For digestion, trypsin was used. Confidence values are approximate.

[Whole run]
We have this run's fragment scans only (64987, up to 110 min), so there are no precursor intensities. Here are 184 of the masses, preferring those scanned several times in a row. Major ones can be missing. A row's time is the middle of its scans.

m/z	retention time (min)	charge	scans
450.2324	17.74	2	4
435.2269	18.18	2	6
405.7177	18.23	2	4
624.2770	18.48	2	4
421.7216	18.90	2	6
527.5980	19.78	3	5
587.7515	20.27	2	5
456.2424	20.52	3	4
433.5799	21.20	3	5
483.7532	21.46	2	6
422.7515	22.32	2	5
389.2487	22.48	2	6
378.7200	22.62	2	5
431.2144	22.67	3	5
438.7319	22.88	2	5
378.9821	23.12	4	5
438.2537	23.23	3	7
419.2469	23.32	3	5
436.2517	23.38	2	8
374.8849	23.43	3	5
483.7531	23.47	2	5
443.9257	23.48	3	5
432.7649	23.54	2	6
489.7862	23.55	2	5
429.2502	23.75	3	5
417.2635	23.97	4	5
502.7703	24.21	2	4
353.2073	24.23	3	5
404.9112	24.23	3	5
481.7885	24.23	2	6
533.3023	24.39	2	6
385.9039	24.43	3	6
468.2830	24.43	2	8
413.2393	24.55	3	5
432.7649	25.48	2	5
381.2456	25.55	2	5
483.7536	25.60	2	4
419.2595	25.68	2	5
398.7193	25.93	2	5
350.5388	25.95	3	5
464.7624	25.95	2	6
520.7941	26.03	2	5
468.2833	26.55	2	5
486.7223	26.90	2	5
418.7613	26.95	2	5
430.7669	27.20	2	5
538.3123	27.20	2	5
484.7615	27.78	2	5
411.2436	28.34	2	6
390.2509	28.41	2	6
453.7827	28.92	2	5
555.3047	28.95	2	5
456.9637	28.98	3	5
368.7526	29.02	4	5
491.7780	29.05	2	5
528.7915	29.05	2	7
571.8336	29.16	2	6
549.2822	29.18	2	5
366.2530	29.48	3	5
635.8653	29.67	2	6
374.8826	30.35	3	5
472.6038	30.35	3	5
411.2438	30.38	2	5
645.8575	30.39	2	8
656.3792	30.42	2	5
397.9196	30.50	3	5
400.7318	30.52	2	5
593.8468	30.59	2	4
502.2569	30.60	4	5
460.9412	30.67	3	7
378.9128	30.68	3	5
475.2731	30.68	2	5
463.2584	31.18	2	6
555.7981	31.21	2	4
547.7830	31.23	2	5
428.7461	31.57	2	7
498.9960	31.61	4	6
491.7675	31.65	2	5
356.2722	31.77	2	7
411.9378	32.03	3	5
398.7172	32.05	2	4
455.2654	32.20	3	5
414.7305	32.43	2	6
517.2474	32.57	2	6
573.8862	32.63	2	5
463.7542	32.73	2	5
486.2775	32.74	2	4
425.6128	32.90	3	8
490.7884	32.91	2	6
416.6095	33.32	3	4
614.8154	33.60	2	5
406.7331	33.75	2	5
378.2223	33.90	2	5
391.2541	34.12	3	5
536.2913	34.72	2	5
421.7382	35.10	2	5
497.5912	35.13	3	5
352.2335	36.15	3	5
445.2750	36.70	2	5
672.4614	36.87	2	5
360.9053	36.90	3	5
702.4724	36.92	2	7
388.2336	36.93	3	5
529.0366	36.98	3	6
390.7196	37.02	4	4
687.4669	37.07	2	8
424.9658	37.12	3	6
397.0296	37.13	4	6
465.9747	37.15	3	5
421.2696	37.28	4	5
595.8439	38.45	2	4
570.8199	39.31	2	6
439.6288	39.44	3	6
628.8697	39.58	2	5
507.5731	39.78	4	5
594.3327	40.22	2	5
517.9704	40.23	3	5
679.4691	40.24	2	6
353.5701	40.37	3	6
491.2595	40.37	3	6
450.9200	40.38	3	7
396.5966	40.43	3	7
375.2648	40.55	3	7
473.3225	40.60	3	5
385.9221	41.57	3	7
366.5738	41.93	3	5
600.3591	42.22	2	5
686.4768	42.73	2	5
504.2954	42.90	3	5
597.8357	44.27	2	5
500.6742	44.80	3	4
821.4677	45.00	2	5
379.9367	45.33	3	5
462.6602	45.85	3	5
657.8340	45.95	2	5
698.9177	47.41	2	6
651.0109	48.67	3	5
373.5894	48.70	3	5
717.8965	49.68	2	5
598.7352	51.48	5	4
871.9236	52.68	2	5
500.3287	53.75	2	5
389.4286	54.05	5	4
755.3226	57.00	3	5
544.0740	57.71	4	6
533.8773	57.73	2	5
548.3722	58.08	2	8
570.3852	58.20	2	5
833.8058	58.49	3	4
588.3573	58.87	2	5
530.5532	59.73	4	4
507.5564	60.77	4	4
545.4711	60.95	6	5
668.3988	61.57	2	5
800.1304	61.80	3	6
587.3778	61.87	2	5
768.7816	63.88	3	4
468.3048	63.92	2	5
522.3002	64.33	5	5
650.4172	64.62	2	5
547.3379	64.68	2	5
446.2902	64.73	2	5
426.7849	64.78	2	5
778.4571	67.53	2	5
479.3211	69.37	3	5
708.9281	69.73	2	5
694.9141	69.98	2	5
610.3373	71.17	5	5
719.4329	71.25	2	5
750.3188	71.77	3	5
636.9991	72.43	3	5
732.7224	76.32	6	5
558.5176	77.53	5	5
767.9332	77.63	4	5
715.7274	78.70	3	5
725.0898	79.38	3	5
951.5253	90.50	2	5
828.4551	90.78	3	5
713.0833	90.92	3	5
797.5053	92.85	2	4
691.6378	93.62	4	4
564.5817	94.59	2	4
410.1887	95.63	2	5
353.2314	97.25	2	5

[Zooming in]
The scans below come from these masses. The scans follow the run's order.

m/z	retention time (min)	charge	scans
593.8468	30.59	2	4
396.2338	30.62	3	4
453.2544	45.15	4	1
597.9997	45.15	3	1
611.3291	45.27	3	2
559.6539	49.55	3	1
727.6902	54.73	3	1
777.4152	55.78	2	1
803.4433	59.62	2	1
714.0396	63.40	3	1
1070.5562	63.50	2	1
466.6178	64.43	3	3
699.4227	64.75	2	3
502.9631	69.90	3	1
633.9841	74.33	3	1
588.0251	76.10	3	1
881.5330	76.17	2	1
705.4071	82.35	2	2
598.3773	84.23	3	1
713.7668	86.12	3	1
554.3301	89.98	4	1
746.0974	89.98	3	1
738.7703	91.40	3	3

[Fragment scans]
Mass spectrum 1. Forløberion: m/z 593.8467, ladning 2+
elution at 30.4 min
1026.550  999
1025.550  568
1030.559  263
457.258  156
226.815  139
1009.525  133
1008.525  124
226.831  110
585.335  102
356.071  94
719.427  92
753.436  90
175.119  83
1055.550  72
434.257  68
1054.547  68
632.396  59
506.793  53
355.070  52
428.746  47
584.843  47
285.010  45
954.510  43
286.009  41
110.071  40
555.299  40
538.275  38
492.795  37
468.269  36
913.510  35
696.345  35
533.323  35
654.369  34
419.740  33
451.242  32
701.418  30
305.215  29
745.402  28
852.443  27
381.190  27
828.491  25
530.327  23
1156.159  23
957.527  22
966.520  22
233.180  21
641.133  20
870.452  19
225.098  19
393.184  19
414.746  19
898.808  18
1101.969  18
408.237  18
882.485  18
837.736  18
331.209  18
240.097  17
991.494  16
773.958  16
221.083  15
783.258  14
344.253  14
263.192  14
Potential peptides:
- [TMTpro]-EVVSHGVR - 99%
Ions assigned:
110.071	imm H
175.119	y1
305.215	cleaved tag
331.209	y3
381.190	int VSHG
419.740	b5-18^2+
428.746	b5^2+
434.257	b1
451.242	y4-17
457.258	b6^2+
468.269	y4
506.793	b7^2+
533.323	b2
538.275	y5-17
555.299	y5
584.843	precursor-18^2+
585.335	precursor-17^2+
632.396	b3
654.369	y6
701.418	b4-18
719.427	b4
753.436	y7
913.510	b6

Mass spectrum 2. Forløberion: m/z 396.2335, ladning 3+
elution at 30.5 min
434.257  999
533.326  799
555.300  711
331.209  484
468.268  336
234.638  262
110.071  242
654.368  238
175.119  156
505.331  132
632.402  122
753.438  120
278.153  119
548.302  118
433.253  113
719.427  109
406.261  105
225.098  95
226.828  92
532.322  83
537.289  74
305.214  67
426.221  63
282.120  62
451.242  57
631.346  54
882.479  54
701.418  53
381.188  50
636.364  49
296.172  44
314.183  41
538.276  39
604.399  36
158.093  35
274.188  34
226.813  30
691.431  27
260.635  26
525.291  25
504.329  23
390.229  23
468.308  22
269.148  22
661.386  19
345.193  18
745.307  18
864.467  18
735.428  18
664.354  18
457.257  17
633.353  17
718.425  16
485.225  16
Same neutral mass as scan 1, at another charge and at about the same time. Shared peaks include scan 1's b4, b6^2+, y1, y3, y4, y5, y6 and y7.
Potential peptides:
- [TMTpro]-EVVSHGVR - 99%
Ions assigned:
110.071	imm H
158.093	y1-17
175.119	y1
225.098	int SH
234.638	y4^2+
269.148	y5-18^2+
274.188	y2
278.153	y5^2+
282.120	int SHG
305.214	cleaved tag
314.183	y3-17
331.209	y3
381.188	int VSHG
390.229	precursor-18^3+
406.261	a1
434.257	b1
451.242	y4-17
457.257	b6^2+
468.268	y4
505.331	a2
533.326	b2
537.289	y5-18
538.276	y5-17
555.300	y5
604.399	a3
636.364	y6-18
654.368	y6
691.431	a4
701.418	b4-18
719.427	b4
735.428	y7-18
753.438	y7

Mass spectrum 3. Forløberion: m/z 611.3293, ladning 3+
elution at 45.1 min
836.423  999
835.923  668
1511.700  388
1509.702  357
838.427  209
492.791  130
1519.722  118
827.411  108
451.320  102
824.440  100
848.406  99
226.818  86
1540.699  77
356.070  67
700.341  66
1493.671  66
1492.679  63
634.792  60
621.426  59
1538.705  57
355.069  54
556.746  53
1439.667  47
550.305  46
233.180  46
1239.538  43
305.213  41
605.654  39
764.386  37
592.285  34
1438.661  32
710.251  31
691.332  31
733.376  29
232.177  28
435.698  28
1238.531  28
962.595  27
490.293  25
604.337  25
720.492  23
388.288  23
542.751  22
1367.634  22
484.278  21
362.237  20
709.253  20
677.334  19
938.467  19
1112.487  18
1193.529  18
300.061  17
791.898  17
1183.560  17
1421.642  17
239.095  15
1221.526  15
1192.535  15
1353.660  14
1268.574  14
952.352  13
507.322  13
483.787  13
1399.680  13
Potential peptides:
- [TMTpro]-GQNEDQNVGIK[TMTpro] with a sodium ion in place of a proton (+21.982 Da); the site is not settled - 40%
Ions assigned:
305.213	cleaved tag
362.237	b1
451.320	y1
490.293	b2
550.305	y7^2+
604.337	b3
605.654	precursor-17^3+
621.426	y3
720.492	y4
733.376	b4
962.595	y6
1112.487	b7
1268.574	b9

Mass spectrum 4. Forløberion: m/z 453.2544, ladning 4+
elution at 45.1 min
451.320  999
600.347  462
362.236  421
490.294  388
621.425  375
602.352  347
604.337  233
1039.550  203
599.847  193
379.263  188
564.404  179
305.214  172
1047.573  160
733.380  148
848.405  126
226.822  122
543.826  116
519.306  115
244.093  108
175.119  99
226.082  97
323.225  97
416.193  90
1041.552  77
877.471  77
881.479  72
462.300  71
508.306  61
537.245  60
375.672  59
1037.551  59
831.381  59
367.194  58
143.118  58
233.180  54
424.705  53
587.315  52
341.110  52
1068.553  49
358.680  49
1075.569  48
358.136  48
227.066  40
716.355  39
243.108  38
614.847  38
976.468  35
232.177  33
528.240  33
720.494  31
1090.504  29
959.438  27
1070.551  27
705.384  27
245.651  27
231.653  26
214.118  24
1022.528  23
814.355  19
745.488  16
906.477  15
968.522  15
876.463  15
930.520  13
Potential peptides:
- [TMTpro]-GQNEDQNVGIK[TMTpro] - 99%
Ions assigned:
214.118	int NV
226.082	int NE-18
243.108	int QN
244.093	int NE
305.214	cleaved tag
358.136	int DQN
362.236	b1
451.320	y1
462.300	a2
490.294	b2
564.404	y2
587.315	b3-17
604.337	b3
621.425	y3
705.384	a4
716.355	b4-17
720.494	y4
733.380	b4
831.381	b5-17
848.405	b5
959.438	b6-17
976.468	b6
1090.504	b7

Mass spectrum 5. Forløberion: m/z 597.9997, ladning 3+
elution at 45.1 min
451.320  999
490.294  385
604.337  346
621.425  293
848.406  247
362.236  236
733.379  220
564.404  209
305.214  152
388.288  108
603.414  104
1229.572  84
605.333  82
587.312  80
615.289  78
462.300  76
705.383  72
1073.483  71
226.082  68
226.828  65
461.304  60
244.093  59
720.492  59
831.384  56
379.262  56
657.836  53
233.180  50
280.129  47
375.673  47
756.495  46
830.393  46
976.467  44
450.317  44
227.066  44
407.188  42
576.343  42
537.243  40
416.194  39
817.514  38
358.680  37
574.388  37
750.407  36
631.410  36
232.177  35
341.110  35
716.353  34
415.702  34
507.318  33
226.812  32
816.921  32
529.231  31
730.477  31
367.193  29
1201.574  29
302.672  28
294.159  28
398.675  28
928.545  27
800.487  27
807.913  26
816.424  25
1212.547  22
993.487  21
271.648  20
Potential peptides: unassigned

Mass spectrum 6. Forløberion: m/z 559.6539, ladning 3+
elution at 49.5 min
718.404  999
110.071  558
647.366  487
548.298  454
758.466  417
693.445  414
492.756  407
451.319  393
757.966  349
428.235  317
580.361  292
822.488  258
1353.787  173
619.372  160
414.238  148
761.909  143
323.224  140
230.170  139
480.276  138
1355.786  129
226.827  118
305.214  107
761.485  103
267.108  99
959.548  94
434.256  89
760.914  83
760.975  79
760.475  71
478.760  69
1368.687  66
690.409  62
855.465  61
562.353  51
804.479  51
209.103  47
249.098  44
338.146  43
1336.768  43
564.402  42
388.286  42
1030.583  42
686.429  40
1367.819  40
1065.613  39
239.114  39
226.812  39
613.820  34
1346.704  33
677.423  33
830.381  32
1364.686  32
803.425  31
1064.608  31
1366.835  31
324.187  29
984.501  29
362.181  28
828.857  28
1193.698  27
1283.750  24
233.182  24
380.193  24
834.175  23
Potential peptides:
- [TMTpro]-ENVAHELEK[TMTpro] - 99%
Ions assigned:
110.071	imm H
209.103	int AH
239.114	int HE-28
249.098	int HE-18
267.108	int HE
305.214	cleaved tag
338.146	int AHE
362.181	int HEL-18
380.193	int HEL
428.235	b5^2+
434.256	b1
451.319	y1
480.276	y5^2+
492.756	b6^2+
548.298	b2
562.353	y2-18
580.361	y2
613.820	b8^2+
619.372	a3
647.366	b3
690.409	a4
693.445	y3
718.404	b4
804.479	y4-18
822.488	y4
855.465	b5
959.548	y5
984.501	b6
1030.583	y6

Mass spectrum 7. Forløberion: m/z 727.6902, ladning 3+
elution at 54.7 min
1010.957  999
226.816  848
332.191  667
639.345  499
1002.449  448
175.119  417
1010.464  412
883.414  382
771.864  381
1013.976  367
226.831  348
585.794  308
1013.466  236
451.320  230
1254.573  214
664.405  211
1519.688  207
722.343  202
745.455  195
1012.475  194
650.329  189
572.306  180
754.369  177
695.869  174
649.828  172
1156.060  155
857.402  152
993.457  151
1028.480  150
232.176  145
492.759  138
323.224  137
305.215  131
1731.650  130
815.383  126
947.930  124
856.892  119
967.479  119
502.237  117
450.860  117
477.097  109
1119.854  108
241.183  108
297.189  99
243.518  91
Potential peptides:
- [TMTpro]-RSDTYGWQEDSTYIR - 99%
Ions assigned:
175.119	y1
305.215	cleaved tag
332.191	b3^2+
492.759	b6^2+
585.794	b7^2+
639.345	y5
649.828	b8^2+
650.329	b8^2+ 13C
754.369	y6
771.864	b10^2+
815.383	b11^2+
856.892	b12-18^2+
857.402	b12-17^2+
883.414	y7
967.479	b6-17
993.457	y8-18
1254.573	y10

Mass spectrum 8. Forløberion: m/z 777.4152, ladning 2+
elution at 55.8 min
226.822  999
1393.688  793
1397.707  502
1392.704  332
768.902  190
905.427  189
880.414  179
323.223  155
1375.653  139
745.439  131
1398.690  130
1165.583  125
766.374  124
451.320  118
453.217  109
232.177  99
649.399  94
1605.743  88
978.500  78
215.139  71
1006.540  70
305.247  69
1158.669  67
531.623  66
Potential peptides:
- [TMTpro]-NENNEIFITR - 80%
Ions assigned:
649.399	y5
768.902	precursor-17^2+
905.427	b5
1006.540	y8
1165.583	b7

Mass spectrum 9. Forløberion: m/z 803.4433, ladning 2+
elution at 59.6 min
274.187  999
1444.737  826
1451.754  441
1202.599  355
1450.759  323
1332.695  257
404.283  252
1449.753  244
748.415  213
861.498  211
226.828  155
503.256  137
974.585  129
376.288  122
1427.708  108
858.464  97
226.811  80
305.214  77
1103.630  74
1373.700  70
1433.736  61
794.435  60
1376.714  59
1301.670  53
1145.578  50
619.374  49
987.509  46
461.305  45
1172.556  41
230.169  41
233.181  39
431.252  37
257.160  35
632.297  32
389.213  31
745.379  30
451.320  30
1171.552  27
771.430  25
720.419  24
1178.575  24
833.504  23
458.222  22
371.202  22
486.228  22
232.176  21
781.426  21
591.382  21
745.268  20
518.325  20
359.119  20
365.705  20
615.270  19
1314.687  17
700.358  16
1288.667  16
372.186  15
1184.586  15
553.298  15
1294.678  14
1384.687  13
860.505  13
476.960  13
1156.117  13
Potential peptides:
- [TMTpro]-VGGTELIENDVR - 99%
Ions assigned:
257.160	y2-17
274.187	y2
305.214	cleaved tag
359.119	int END
371.202	y3-18
372.186	y3-17
376.288	a1
389.213	y3
404.283	b1
461.305	b2
486.228	y4-17
503.256	y4
518.325	b3
591.382	a4
615.270	y5-17
619.374	b4
632.297	y5
720.419	a5
745.379	y6
748.415	b5
794.435	precursor-18^2+
833.504	a6
858.464	y7
861.498	b6
974.585	b7
987.509	y8
1103.630	b8
1145.578	y10
1184.586	y11-18
1202.599	y11
1314.687	b10-18
1332.695	b10

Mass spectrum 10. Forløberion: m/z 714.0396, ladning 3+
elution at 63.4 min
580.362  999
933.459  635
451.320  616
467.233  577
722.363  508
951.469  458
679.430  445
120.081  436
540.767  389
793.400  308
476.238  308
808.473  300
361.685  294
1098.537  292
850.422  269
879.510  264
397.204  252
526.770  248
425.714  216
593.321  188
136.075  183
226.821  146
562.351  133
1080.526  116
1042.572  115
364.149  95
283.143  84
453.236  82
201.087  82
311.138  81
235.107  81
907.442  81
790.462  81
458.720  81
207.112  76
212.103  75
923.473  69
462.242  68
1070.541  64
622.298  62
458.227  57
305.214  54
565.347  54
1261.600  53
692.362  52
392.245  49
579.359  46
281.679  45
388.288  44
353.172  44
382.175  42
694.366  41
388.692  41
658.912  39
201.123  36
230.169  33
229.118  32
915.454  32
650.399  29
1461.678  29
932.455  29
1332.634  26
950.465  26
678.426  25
Potential peptides:
- [TMTpro]-SSNEAGTFYAEVEK[TMTpro] - 99%
Ions assigned:
120.081	imm F
136.075	imm Y
201.087	int EA
201.123	int EV-28
207.112	int YA-28
229.118	int EV
235.107	int YA
281.679	y2-18^2+
283.143	int FY-28
305.214	cleaved tag
311.138	int FY
364.149	int YAE
382.175	int FYA
392.245	b1
451.320	y1
562.351	y2-18
580.362	y2
593.321	b3
679.430	y3
694.366	a4
722.363	b4
790.462	y4-18
793.400	b5
808.473	y4
850.422	b6
879.510	y5
923.473	a7
933.459	b7-18
951.469	b7
1042.572	y6
1070.541	a8
1080.526	b8-18
1098.537	b8
1261.600	b9
1332.634	b10
1461.678	b11

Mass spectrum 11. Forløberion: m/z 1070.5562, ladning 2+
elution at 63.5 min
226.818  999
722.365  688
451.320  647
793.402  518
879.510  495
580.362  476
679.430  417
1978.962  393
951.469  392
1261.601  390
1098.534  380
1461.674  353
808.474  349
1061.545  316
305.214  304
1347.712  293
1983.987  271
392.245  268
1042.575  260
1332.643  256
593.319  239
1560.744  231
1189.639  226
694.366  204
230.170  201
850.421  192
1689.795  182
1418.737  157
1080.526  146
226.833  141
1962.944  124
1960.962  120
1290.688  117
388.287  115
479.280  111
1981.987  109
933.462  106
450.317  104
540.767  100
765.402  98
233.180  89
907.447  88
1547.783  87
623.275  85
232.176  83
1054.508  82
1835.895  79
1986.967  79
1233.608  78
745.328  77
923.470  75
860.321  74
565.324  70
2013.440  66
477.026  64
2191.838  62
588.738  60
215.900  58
Same neutral mass as scan 10, at another charge and at about the same time. The peaks in common include scan 10's b10, b11, y1, y2, y3, y4, y5 and y6.
Potential peptides:
- [TMTpro]-SSNEAGTFYAEVEK[TMTpro] - 99%
Ions assigned:
305.214	cleaved tag
392.245	b1
451.320	y1
479.280	b2
565.324	a3
580.362	y2
593.319	b3
679.430	y3
694.366	a4
722.365	b4
765.402	y11-18^2+
793.402	b5
808.474	y4
850.421	b6
879.510	y5
923.470	a7
933.462	b7-18
951.469	b7
1042.575	y6
1061.545	precursor-18^2+
1080.526	b8-18
1098.534	b8
1189.639	y7
1233.608	a9
1261.601	b9
1290.688	y8
1332.643	b10
1347.712	y9
1418.737	y10
1461.674	b11
1547.783	y11
1560.744	b12
1689.795	b13

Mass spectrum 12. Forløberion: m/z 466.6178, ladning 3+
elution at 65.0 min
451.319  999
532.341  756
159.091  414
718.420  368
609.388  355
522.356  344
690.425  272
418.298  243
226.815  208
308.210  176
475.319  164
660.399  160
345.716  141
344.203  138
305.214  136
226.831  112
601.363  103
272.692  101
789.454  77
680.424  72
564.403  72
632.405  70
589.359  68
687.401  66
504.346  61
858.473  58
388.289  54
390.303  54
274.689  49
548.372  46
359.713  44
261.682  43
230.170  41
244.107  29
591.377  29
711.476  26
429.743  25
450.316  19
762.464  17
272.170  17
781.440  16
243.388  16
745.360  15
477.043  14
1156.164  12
Potential peptides:
- [TMTpro]-LGGWASAK[TMTpro] - 99%
Ions assigned:
159.091	imm W
244.107	int GW
261.682	y2^2+
305.214	cleaved tag
390.303	a1
418.298	b1
451.319	y1
475.319	b2
504.346	a3
522.356	y2
532.341	b3
591.377	y3-18
609.388	y3
680.424	y4
690.425	a4
718.420	b4
789.454	b5
858.473	b6-18

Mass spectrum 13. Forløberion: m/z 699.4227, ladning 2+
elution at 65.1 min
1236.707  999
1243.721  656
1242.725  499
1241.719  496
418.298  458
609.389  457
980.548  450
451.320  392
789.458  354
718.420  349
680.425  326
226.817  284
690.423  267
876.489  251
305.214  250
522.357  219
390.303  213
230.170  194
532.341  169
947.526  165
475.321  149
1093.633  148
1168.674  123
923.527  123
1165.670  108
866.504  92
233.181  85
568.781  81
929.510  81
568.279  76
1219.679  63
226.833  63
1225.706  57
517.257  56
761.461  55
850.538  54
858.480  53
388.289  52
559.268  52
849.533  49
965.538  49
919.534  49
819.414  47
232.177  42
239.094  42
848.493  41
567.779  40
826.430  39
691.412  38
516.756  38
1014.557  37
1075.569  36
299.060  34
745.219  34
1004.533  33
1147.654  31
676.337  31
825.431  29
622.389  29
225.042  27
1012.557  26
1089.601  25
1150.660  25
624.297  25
The same neutral mass as scan 12, in a different charge state and at about the same time. The peaks in common include scan 12's b2, b3, b4, b5, y1, y2, y3 and y4.
Potential peptides:
- [TMTpro]-LGGWASAK[TMTpro] - 99%
Ions assigned:
305.214	cleaved tag
390.303	a1
418.298	b1
451.320	y1
475.321	b2
522.357	y2
532.341	b3
609.389	y3
680.425	y4
690.423	precursor-18^2+
718.420	b4
761.461	a5
789.458	b5
848.493	y5-18
858.480	b6-18
866.504	y5
876.489	b6
919.534	a7
923.527	y6
929.510	b7-18
947.526	b7
980.548	y7

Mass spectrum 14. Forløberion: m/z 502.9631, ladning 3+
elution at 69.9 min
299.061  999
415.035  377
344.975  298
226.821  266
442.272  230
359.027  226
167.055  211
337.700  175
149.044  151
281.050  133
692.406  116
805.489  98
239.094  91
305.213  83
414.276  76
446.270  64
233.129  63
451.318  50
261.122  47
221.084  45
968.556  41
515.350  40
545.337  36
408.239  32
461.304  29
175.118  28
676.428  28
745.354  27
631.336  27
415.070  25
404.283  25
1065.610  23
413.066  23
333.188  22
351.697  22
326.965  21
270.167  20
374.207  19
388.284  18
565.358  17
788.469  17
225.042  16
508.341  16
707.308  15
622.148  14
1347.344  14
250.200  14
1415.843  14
Potential peptides:
- [TMTpro]-HPYLFVIGTR - 99%
Ions assigned:
175.118	y1
270.167	b2^2+
305.213	cleaved tag
333.188	y3
337.700	y6-18^2+
351.697	b3^2+
374.207	int PYL
408.239	b4^2+
414.276	a1
442.272	b1
446.270	y4
545.337	y5
692.406	y6
788.469	y7-17
805.489	y7
968.556	y8
1065.610	y9

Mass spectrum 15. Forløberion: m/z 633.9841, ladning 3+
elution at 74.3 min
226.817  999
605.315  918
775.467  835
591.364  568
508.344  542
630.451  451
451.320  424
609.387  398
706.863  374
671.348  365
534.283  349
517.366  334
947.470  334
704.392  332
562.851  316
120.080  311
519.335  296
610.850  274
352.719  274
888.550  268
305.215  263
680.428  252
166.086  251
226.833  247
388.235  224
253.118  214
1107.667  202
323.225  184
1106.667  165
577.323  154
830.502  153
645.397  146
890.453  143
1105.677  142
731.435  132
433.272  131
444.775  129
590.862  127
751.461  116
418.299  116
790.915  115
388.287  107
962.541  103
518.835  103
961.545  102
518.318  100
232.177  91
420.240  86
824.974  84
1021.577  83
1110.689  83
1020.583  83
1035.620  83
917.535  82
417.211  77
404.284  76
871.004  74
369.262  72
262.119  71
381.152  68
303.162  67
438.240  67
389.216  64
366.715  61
Potential peptides:
- [TMTpro]-DNAVADGPYVGVNASF - 99%
Ions assigned:
120.080	imm F
166.086	y1
253.118	y2
305.215	cleaved tag
417.211	int GPYV
420.240	b1
534.283	b2
577.323	a3
605.315	b3
704.392	b4
890.453	b6
947.470	b7

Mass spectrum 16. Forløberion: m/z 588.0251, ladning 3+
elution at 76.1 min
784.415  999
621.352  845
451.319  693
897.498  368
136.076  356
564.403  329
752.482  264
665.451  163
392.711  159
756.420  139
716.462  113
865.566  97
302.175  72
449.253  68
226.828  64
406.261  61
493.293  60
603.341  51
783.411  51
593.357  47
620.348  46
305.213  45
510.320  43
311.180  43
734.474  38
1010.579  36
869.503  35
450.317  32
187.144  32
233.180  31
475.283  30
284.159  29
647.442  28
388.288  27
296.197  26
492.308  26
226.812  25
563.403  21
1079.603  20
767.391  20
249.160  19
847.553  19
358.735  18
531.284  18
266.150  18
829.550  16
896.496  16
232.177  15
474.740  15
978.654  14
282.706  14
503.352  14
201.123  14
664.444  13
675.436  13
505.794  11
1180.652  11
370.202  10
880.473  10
Potential peptides:
- [TMTpro]-TSQYLLSTLK[TMTpro] - 99%
Ions assigned:
136.076	imm Y
201.123	int LS
282.706	y2^2+
305.213	cleaved tag
406.261	b1
451.319	y1
475.283	b2-18
493.293	b2
564.403	y2
593.357	a3
603.341	b3-18
621.352	b3
647.442	y3-18
665.451	y3
734.474	y4-18
752.482	y4
756.420	a4
767.391	b4-17
784.415	b4
847.553	y5-18
865.566	y5
869.503	a5
880.473	b5-17
897.498	b5
978.654	y6
1010.579	b6
1079.603	b7-18
1180.652	b8-18

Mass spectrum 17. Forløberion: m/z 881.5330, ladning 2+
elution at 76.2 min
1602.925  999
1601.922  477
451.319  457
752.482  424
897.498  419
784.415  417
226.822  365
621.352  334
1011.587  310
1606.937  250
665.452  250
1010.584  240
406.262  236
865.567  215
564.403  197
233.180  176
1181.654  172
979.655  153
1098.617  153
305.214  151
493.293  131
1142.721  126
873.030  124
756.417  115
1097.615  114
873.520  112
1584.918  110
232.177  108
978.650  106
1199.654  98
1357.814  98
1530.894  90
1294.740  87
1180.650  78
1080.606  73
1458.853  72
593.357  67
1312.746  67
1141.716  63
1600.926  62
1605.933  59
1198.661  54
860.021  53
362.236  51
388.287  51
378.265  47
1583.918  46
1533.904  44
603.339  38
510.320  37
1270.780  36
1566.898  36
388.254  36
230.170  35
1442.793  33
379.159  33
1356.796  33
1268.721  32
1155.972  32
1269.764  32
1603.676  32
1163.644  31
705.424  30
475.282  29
Same neutral mass as scan 16, at another charge and at about the same time. The peaks in common include that scan's b5, b6, y1, y2, y3, y4, y5 and y6.
Potential peptides:
- [TMTpro]-TSQYLLSTLK[TMTpro] - 99%
Ions assigned:
305.214	cleaved tag
378.265	a1
379.159	int SQY
406.262	b1
451.319	y1
475.282	b2-18
493.293	b2
564.403	y2
593.357	a3
603.339	b3-18
621.352	b3
665.452	y3
752.482	y4
756.417	a4
784.415	b4
865.567	y5
897.498	b5
978.650	y6
1010.584	b6
1097.615	b7
1098.617	b7 13C
1141.716	y7
1180.650	b8-18
1198.661	b8
1269.764	y8
1356.796	y9

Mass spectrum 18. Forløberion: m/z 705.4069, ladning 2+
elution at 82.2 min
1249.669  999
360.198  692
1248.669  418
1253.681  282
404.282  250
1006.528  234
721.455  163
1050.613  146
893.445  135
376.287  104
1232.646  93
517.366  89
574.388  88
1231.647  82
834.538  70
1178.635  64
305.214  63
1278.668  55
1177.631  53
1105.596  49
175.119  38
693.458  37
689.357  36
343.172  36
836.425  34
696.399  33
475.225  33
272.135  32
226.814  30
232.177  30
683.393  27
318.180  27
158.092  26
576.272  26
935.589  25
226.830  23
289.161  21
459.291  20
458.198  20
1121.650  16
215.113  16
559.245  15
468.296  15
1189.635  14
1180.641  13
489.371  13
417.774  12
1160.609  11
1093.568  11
Potential peptides:
- [TMTpro]-VLGFITDAGGR - 99%
Ions assigned:
158.092	y1-17
175.119	y1
215.113	y2-17
272.135	y3-17
289.161	y3
305.214	cleaved tag
318.180	int LGF
343.172	y4-17
360.198	y4
376.287	a1
404.282	b1
458.198	y5-17
475.225	y5
489.371	a2
517.366	b2
559.245	y6-17
574.388	b3
576.272	y6
689.357	y7
693.458	a4
696.399	precursor-18^2+
721.455	b4
834.538	b5
836.425	y8
893.445	y9
935.589	b6
1006.528	y10
1050.613	b7
1121.650	b8

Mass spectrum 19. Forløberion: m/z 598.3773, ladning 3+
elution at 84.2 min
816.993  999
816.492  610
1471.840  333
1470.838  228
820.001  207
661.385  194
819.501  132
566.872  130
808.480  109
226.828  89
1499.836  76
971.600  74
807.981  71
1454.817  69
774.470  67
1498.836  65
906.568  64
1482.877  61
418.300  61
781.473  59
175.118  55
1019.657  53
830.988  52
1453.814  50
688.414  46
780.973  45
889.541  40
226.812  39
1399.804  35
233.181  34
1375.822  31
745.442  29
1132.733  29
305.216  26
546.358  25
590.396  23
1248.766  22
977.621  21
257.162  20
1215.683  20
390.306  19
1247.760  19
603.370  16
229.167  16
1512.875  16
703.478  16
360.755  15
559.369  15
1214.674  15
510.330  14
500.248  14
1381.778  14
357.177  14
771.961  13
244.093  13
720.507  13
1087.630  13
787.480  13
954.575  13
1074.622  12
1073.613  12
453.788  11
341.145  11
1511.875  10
Potential peptides:
- [TMTpro]-LQDIIGELK[TMTpro]R - 99%
Ions assigned:
175.118	y1
305.216	cleaved tag
360.755	y3^2+
390.306	a1
418.300	b1
453.788	y5^2+
510.330	y6^2+
546.358	b2
566.872	y7^2+
590.396	y2-17
661.385	b3
688.414	y9^2+
703.478	y3-17
720.507	y3
774.470	b4
889.541	y5-17
906.568	y5
1019.657	y6
1073.613	b7
1074.622	b7 13C
1132.733	y7
1247.760	y8
1248.766	y8 13C
1375.822	y9

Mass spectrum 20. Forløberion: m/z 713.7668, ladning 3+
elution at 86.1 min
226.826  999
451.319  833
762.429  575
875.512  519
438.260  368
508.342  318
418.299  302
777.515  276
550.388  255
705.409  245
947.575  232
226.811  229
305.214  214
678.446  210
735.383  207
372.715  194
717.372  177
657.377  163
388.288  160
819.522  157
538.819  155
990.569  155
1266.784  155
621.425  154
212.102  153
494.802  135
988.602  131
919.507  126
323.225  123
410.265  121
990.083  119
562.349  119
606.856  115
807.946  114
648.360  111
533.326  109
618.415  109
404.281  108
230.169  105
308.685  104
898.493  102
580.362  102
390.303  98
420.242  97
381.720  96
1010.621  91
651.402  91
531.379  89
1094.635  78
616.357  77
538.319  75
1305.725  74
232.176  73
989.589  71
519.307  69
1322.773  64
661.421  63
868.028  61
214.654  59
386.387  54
Potential peptides:
- [TMTpro]-DITQLISTSVVQVK[TMTpro] - 99%
Ions assigned:
305.214	cleaved tag
420.242	b1
451.319	y1
533.326	b2
550.388	y2
616.357	b3-18
661.421	y3-17
678.446	y3
762.429	b4
777.515	y4
875.512	b5
988.602	b6

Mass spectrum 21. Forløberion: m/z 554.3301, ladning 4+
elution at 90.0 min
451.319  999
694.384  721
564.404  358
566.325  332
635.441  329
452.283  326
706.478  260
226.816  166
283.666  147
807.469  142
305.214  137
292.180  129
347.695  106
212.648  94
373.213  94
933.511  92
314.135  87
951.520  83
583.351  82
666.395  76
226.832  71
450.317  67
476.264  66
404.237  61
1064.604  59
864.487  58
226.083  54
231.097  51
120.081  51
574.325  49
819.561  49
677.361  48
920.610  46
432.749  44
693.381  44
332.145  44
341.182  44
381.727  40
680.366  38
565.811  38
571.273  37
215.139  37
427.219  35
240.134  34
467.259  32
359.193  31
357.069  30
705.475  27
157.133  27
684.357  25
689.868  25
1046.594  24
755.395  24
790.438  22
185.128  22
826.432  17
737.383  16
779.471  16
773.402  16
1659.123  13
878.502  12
Potential peptides:
- [TMTpro]-FNQIGSLTETLAAIK[TMTpro] - 99%
Ions assigned:
120.081	imm F
157.133	int LA-28
185.128	int LA
215.139	int LT
231.097	int TE
305.214	cleaved tag
314.135	int TET-18
332.145	int TET
359.193	int GSLT
451.319	y1
452.283	b1
564.404	y2
566.325	b2
635.441	y3
666.395	a3
677.361	b3-17
694.384	b3
706.478	y4
779.471	a4
790.438	b4-17
807.469	b4
819.561	y5
864.487	b5
920.610	y6
933.511	b6-18
951.520	b6
1046.594	b7-18
1064.604	b7

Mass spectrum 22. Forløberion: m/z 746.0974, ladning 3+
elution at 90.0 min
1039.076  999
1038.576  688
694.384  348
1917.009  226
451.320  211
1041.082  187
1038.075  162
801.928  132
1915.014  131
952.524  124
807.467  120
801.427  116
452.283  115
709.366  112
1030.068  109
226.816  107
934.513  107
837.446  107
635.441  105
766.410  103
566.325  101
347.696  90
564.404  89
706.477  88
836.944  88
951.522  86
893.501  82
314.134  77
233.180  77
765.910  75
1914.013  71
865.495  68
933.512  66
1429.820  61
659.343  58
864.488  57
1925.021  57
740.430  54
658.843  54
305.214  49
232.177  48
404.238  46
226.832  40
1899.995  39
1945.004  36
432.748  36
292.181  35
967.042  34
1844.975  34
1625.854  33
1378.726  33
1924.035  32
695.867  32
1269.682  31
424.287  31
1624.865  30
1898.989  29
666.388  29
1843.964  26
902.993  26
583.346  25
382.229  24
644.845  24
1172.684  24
Relative to scan 21, the neutral mass is about 21.98 Da heavier. The peaks in common include that scan's b3, b4, b5, b6, y1, y2, y3 and y4.
Potential peptides:
- [TMTpro]-FNQIGSLTETLAAIK[TMTpro] with a sodium ion in place of a proton (+21.982 Da); the site is not settled - 90%
Ions assigned:
305.214	cleaved tag
424.287	a1
451.320	y1
452.283	b1
564.404	y2
566.325	b2
635.441	y3
666.388	a3
694.384	b3
706.477	y4
740.430	precursor-17^3+
807.467	b4
864.488	b5
933.512	b6-18
951.522	b6
1172.684	y8
1429.820	y11

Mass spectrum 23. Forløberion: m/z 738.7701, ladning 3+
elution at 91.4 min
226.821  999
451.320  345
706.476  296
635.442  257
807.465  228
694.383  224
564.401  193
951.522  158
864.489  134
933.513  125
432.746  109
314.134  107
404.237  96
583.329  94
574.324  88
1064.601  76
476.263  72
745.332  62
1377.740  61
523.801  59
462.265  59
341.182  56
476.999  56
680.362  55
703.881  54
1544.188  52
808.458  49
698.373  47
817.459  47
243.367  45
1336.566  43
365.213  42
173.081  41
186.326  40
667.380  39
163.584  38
Same neutral mass as scan 21, at another charge. Recurring here: scan 21's b4, b5, b6, b7, y1, y2, y3 and y4.
Potential peptides:
- [TMTpro]-FNQIGSLTETLAAIK[TMTpro] - 99%
Ions assigned:
451.320	y1
564.401	y2
635.442	y3
694.383	b3
706.476	y4
807.465	b4
864.489	b5
933.513	b6-18
951.522	b6
1064.601	b7
1377.740	b10-18

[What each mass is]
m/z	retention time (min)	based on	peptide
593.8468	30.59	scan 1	[TMTpro]-EVVSHGVR
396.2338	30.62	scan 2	[TMTpro]-EVVSHGVR
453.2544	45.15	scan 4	[TMTpro]-GQNEDQNVGIK[TMTpro]
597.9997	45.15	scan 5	unlabelled
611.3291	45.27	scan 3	[TMTpro]-GQNEDQNVGIK[TMTpro] plus a sodium ion in place of a proton (+21.982 Da), site not determined (only a guess)
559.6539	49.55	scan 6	[TMTpro]-ENVAHELEK[TMTpro]
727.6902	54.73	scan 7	[TMTpro]-RSDTYGWQEDSTYIR
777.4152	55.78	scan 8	[TMTpro]-NENNEIFITR (uncertain)
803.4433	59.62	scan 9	[TMTpro]-VGGTELIENDVR
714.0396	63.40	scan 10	[TMTpro]-SSNEAGTFYAEVEK[TMTpro]
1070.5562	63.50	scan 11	[TMTpro]-SSNEAGTFYAEVEK[TMTpro]
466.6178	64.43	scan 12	[TMTpro]-LGGWASAK[TMTpro]
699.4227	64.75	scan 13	[TMTpro]-LGGWASAK[TMTpro]
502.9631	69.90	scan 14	[TMTpro]-HPYLFVIGTR
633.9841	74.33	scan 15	[TMTpro]-DNAVADGPYVGVNASF
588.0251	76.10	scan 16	[TMTpro]-TSQYLLSTLK[TMTpro]
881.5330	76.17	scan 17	[TMTpro]-TSQYLLSTLK[TMTpro]
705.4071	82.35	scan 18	[TMTpro]-VLGFITDAGGR
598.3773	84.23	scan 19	[TMTpro]-LQDIIGELK[TMTpro]R
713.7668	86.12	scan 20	[TMTpro]-DITQLISTSVVQVK[TMTpro]
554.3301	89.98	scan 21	[TMTpro]-FNQIGSLTETLAAIK[TMTpro]
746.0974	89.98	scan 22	[TMTpro]-FNQIGSLTETLAAIK[TMTpro], carrying a sodium ion in place of a proton (+21.982 Da) at an undetermined site
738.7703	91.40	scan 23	[TMTpro]-FNQIGSLTETLAAIK[TMTpro]